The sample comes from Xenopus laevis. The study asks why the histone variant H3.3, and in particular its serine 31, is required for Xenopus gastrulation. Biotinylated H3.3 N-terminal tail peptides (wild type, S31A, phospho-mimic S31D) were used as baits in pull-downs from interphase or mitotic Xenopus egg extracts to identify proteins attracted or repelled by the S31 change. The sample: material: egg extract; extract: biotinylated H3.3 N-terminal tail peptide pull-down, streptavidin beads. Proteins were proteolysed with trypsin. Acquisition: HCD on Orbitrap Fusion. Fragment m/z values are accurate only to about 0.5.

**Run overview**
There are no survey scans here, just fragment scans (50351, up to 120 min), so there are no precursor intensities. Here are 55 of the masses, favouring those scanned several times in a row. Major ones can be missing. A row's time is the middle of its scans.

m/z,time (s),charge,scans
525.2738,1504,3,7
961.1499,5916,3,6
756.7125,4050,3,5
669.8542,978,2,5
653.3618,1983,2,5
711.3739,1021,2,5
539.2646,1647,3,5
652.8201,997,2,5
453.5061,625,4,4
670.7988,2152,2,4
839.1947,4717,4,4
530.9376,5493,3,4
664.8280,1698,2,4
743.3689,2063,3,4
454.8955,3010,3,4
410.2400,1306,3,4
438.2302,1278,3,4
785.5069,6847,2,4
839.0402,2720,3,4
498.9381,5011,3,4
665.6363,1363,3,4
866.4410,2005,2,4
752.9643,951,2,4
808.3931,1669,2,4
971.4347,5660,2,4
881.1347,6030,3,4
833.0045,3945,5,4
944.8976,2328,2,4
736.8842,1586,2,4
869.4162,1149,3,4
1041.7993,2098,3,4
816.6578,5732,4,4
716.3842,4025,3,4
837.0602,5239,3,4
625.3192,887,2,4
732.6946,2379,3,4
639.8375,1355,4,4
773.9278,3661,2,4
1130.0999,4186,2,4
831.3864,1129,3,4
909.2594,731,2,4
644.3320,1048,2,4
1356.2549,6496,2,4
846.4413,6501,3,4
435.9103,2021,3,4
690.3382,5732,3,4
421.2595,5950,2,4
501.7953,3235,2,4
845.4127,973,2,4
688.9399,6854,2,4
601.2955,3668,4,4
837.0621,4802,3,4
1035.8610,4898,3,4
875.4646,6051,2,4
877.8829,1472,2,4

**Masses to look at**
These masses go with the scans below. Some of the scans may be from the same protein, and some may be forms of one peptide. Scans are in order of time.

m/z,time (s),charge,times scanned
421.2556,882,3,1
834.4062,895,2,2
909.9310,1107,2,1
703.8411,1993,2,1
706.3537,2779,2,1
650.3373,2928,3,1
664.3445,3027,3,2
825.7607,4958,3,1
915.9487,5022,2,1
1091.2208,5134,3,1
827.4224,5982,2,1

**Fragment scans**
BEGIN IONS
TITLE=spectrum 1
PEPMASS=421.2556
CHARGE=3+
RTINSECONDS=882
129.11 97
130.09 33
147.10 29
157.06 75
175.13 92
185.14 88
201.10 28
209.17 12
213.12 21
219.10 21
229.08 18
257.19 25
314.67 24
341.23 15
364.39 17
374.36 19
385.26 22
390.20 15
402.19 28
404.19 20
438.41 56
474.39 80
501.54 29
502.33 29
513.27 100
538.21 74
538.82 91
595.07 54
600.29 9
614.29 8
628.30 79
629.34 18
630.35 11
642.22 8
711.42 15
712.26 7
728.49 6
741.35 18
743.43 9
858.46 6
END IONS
Matched peaks: y(1) at 147.10; b(2) at 257.19; b(5) at 628.30; b(5)++ at 314.67; b(6) at 741.35; y(7)-H2O at 858.46; a(2) at 229.08; y(1)-H2O or b(2)++ at 129.11; y(3) or y(6)++ at 374.36; b(5) iso1 at 629.34
Sequences that fit: {"KKEELIFNLK": 0.85}
From: Leucine-rich repeat-containing protein DDB_G0290503 (LOC108711324, A0A1L8H026)

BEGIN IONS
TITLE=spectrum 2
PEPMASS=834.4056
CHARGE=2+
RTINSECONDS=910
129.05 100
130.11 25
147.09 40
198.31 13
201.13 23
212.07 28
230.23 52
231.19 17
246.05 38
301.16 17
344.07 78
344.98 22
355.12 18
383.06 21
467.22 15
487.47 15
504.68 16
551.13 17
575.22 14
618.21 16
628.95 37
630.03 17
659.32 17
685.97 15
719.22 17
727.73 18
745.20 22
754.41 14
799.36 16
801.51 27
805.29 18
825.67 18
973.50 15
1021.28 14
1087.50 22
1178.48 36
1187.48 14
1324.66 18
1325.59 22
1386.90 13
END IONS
Matched peaks: y(1) at 147.09; y(12) at 1324.66; b(2) at 230.23; b(3) at 344.07; b(9) at 973.50; b(9)++ at 487.47; b(10) at 1087.50; b(13) at 1386.90; y(1)-H2O at 129.05; b(2)-H2O at 212.07; precursor-H2O++ at 825.67
Sequences that fit: {"TKNPNGPTYNVSIC[Dioxidation]K": 0.85}
From: Profilin (MGC64293, Q7ZY51)

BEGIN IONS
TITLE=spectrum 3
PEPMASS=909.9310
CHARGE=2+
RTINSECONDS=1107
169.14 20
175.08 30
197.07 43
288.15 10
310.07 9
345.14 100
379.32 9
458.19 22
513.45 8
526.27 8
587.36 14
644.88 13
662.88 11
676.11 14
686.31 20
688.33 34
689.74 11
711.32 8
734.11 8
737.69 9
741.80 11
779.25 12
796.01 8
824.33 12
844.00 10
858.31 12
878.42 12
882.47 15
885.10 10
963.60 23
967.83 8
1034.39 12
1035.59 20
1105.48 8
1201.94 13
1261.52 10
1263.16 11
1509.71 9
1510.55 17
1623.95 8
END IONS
Matched peaks: y(7) at 686.31; y(10) at 963.60; y(11) at 1034.39; y(12) at 1105.48; y(16) at 1509.71; b(2) at 197.07; b(3) at 310.07; b(5) at 526.27; y(9)-H2O at 858.31; b(4)-H2O at 379.32; a(2) at 169.14
Sequences that fit: {"PVISESTAASSCPEQGAGK": 0.90}
From: Thymidylate synthase (tyms.L, A1L2V6)

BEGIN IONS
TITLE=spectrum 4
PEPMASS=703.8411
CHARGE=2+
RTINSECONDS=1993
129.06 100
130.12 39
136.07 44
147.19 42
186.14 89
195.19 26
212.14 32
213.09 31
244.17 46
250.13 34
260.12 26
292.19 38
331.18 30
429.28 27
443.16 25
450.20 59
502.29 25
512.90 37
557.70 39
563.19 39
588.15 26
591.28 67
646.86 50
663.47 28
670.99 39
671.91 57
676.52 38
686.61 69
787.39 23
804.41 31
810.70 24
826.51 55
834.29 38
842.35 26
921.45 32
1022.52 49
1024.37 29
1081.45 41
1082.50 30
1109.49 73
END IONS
Matched peaks: y(1) at 147.19; y(2) at 250.13; y(4) at 450.20; y(6) at 663.47; y(7) at 826.51; y(9) at 1024.37; y(9)++ at 512.90; y(10) at 1081.45; y(12)++ at 646.86; b(2) at 212.14; y(1)-H2O at 129.06; b(2)-NH3 at 195.19; imm(Y) at 136.07; y(10) iso1 at 1082.50
Sequences that fit: {"NPNGPTYNVSICK": 0.99}
From: Profilin (MGC64293, Q7ZY51)

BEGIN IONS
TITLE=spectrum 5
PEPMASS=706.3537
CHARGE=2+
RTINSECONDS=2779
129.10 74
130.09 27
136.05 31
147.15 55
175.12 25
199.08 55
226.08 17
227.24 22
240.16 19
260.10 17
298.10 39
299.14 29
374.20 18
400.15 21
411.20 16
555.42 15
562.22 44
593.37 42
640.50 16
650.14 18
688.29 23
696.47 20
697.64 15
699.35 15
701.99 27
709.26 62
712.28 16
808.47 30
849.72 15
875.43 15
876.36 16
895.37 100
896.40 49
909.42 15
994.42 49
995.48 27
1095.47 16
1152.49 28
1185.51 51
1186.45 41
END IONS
Matched peaks: y(1) at 175.12; y(3) at 374.20; y(5) at 562.22; y(6) at 709.26; y(7) at 808.47; y(8) at 895.37; y(9) at 994.42; y(10) at 1095.47; y(11) at 1152.49; b(3) at 260.10; b(5)-H2O at 400.15; y(8) iso1 at 896.40; y(9) iso1 at 995.48
Sequences that fit: {"TGTGTVSVFGMQAR": 0.99}
From: Thymidylate synthase (tyms.L, A1L2V6)

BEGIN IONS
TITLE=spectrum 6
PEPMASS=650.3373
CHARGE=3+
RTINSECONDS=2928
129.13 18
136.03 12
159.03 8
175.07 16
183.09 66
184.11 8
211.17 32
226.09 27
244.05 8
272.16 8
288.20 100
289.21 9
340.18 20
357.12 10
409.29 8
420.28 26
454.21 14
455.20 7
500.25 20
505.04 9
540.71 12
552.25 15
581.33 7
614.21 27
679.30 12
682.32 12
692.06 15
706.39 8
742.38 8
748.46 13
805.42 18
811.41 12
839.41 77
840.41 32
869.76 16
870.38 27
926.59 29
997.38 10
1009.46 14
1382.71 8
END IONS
Matched peaks: y(1) at 175.07; y(2) at 288.20; y(4) at 500.25; y(5) at 614.21; y(6) at 742.38; y(7) at 839.41; y(7)++ at 420.28; y(9) at 1009.46; y(12) at 1382.71; y(12)++ at 692.06; y(13)++ at 748.46; y(14)++ at 805.42; y(15)++ at 870.38; y(16)++ at 926.59; b(2) at 211.17; b(3) at 340.18; b(4) at 454.21; b(6) at 682.32; b(7) at 811.41; b(9) at 997.38; a(2) at 183.09; y(7) iso1 at 840.41
Sequences that fit: {"PLENLDEEGLPKNPDLR": 0.99}
From: a variant or close relative of 26S proteasome non-ATPase regulatory subunit 6 (psmd6.L, Q7ZYE1)

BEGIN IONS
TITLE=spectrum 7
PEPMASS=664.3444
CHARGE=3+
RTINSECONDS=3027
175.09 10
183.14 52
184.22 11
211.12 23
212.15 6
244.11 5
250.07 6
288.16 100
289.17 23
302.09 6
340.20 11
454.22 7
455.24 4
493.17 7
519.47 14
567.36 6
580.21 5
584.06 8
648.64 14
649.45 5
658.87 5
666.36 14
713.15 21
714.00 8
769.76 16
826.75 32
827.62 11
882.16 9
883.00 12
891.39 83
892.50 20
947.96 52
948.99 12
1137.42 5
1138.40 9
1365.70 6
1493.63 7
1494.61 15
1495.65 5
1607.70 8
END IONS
Matched peaks: y(1) at 175.09; y(2) at 288.16; y(9)++ at 519.47; y(10)++ at 584.06; y(11)++ at 648.64; y(12)++ at 713.15; y(13)++ at 769.76; y(14)++ at 826.75; y(15)++ at 891.39; y(16)++ at 947.96; b(2) at 211.12; b(3) at 340.20; b(4) at 454.22; b(5) at 567.36; y(15)-H2O++ at 882.16; a(2) at 183.14
Sequences that fit: {"PLENLEEEGLPRNPDLR": 0.99}
From: 26S proteasome non-ATPase regulatory subunit 6 (psmd6.L, Q7ZYE1)

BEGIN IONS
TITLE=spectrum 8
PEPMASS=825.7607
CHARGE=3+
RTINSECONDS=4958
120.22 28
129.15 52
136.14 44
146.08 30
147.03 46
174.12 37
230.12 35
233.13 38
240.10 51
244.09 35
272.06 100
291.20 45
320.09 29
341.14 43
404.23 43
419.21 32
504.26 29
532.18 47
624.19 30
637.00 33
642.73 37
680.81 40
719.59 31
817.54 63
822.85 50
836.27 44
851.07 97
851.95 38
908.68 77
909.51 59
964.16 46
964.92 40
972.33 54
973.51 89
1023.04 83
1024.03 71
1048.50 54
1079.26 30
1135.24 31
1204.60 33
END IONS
Matched peaks: y(1) at 147.03; y(3) at 291.20; y(4) at 404.23; y(12)++ at 637.00; y(16)++ at 822.85; y(17)++ at 851.07; y(18)++ at 908.68; y(19)++ at 972.33; y(20)++ at 1023.04; b(1) at 174.12; b(4) at 532.18; b(15)++ at 817.54; y(1)-H2O at 129.15; a(4) at 504.26; a(1) or y(3)++ at 146.08
Sequences that fit: {"[Acetyl]-MEQTQDGGNLSGVHHIILVLSGK": 0.99}
From: Cytosolic Fe-S cluster assembly factor nubp2 (nubp2, Q6DEE4)

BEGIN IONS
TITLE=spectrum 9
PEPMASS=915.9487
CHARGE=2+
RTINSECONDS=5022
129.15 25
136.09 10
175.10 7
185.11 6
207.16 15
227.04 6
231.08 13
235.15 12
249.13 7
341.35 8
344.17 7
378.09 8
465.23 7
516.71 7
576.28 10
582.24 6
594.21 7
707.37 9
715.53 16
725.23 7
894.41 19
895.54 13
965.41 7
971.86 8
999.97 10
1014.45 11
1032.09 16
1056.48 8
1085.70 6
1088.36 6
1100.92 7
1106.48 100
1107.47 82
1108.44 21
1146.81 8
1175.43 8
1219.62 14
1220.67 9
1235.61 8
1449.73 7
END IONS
Matched peaks: y(1) at 175.10; y(8) at 894.41; y(10) at 1106.48; y(11) at 1219.62; y(13) at 1449.73; b(2) at 235.15; b(6) at 725.23; y(10)-H2O at 1088.36; b(4)-H2O at 465.23; b(5)-H2O at 594.21; b(6)-H2O at 707.37; b(11)-NH3 at 1175.43; a(2) at 207.16; imm(Y) at 136.09; y(8) iso1 at 895.54; y(10) iso1 at 1107.47; y(11) iso1 at 1220.67
Sequences that fit: {"SFFTEIPDSPATLSYR": 0.90}
From: Cytosolic Fe-S cluster assembly factor nubp1-A (nubp1-A, Q3KQF0) (or a close relative)

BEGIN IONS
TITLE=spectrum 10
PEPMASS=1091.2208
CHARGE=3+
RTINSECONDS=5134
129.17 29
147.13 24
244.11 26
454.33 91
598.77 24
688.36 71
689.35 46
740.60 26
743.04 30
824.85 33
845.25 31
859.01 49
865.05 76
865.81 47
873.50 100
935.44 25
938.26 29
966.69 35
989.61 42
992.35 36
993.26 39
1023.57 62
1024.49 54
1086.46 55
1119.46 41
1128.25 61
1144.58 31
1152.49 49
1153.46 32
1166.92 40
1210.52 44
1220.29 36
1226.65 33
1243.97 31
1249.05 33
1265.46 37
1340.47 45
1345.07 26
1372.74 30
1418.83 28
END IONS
Matched peaks: y(1) at 147.13; y(4) at 454.33; y(6) at 688.36; y(9) at 1023.57; y(10) at 1152.49; y(11) at 1265.46; b(10)++ at 598.77; b(15)++ at 873.50; b(23)++ at 1340.47; y(1)-H2O at 129.17; b(16)-H2O++ at 938.26; b(8) or y(8) at 966.69; y(10) iso1 at 1153.46
Sequences that fit: {"ILRQVENIDDFTADDFLIEGYDPHPPIK picked at isotope +1": 0.90}
From: Thymidylate synthase (tyms.L, A1L2V6)

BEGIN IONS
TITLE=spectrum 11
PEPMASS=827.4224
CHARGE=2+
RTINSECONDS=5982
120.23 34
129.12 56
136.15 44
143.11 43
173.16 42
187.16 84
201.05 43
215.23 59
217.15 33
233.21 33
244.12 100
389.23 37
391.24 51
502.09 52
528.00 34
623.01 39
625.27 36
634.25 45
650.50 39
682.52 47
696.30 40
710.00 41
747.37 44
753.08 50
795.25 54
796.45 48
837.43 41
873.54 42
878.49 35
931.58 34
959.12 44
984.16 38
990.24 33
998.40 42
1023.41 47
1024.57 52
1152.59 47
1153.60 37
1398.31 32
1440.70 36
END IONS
Matched peaks: y(2) at 244.12; y(3) at 391.24; y(5) at 625.27; y(6) at 696.30; y(7) at 795.25; y(9) at 1023.41; y(10) at 1152.59; b(2) at 215.23; b(5) at 502.09; y(1)-H2O at 129.12; a(2) at 187.16; imm(F) at 120.23; y(10) iso1 at 1153.60
Sequences that fit: {"ITSEAEDLVASFFPK": 0.99}
From: Proteasome activator complex subunit 3 (psme3.S, Q640F3)

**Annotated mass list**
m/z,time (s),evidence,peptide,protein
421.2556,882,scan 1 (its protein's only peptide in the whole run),KKEELIFNLK,Leucine-rich repeat-containing protein DDB_G0290503 (A0A1L8H026) (rests on one peptide)
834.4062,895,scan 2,TKNPNGPTYNVSIC[Dioxidation]K,Profilin (Q7ZY51)
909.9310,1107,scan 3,PVISESTAASSCPEQGAGK,tyms.L
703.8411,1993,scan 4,NPNGPTYNVSICK,Profilin (Q7ZY51)
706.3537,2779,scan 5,TGTGTVSVFGMQAR,tyms.L
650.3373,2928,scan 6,PLENLDEEGLPKNPDLR,a variant or close relative of psmd6.L
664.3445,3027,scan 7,PLENLEEEGLPRNPDLR,psmd6.L
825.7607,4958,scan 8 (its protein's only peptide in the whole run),[Acetyl]-MEQTQDGGNLSGVHHIILVLSGK,nubp2 (rests on one peptide)
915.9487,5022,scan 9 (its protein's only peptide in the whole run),SFFTEIPDSPATLSYR,nubp1-A (or a close relative) (rests on one peptide)
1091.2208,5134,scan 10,ILRQVENIDDFTADDFLIEGYDPHPPIK picked at isotope +1,tyms.L
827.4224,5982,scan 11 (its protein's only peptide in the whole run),ITSEAEDLVASFFPK,psme3.S (rests on one peptide)

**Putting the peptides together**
- Scans 2 and 4: 2 peptides of Profilin (MGC64293, Q7ZY51). These scans cover residues 109-123 of its 158 residues.
- Scans 3, 5 and 10: 3 peptides of Thymidylate synthase (tyms.L, A1L2V6). These scans cover residues 2-20, 47-60 and 277-304 of its 309 residues.
- Scans 6 and 7: 2 peptides of 26S proteasome non-ATPase regulatory subunit 6 (psmd6.L, Q7ZYE1) or of its close relatives.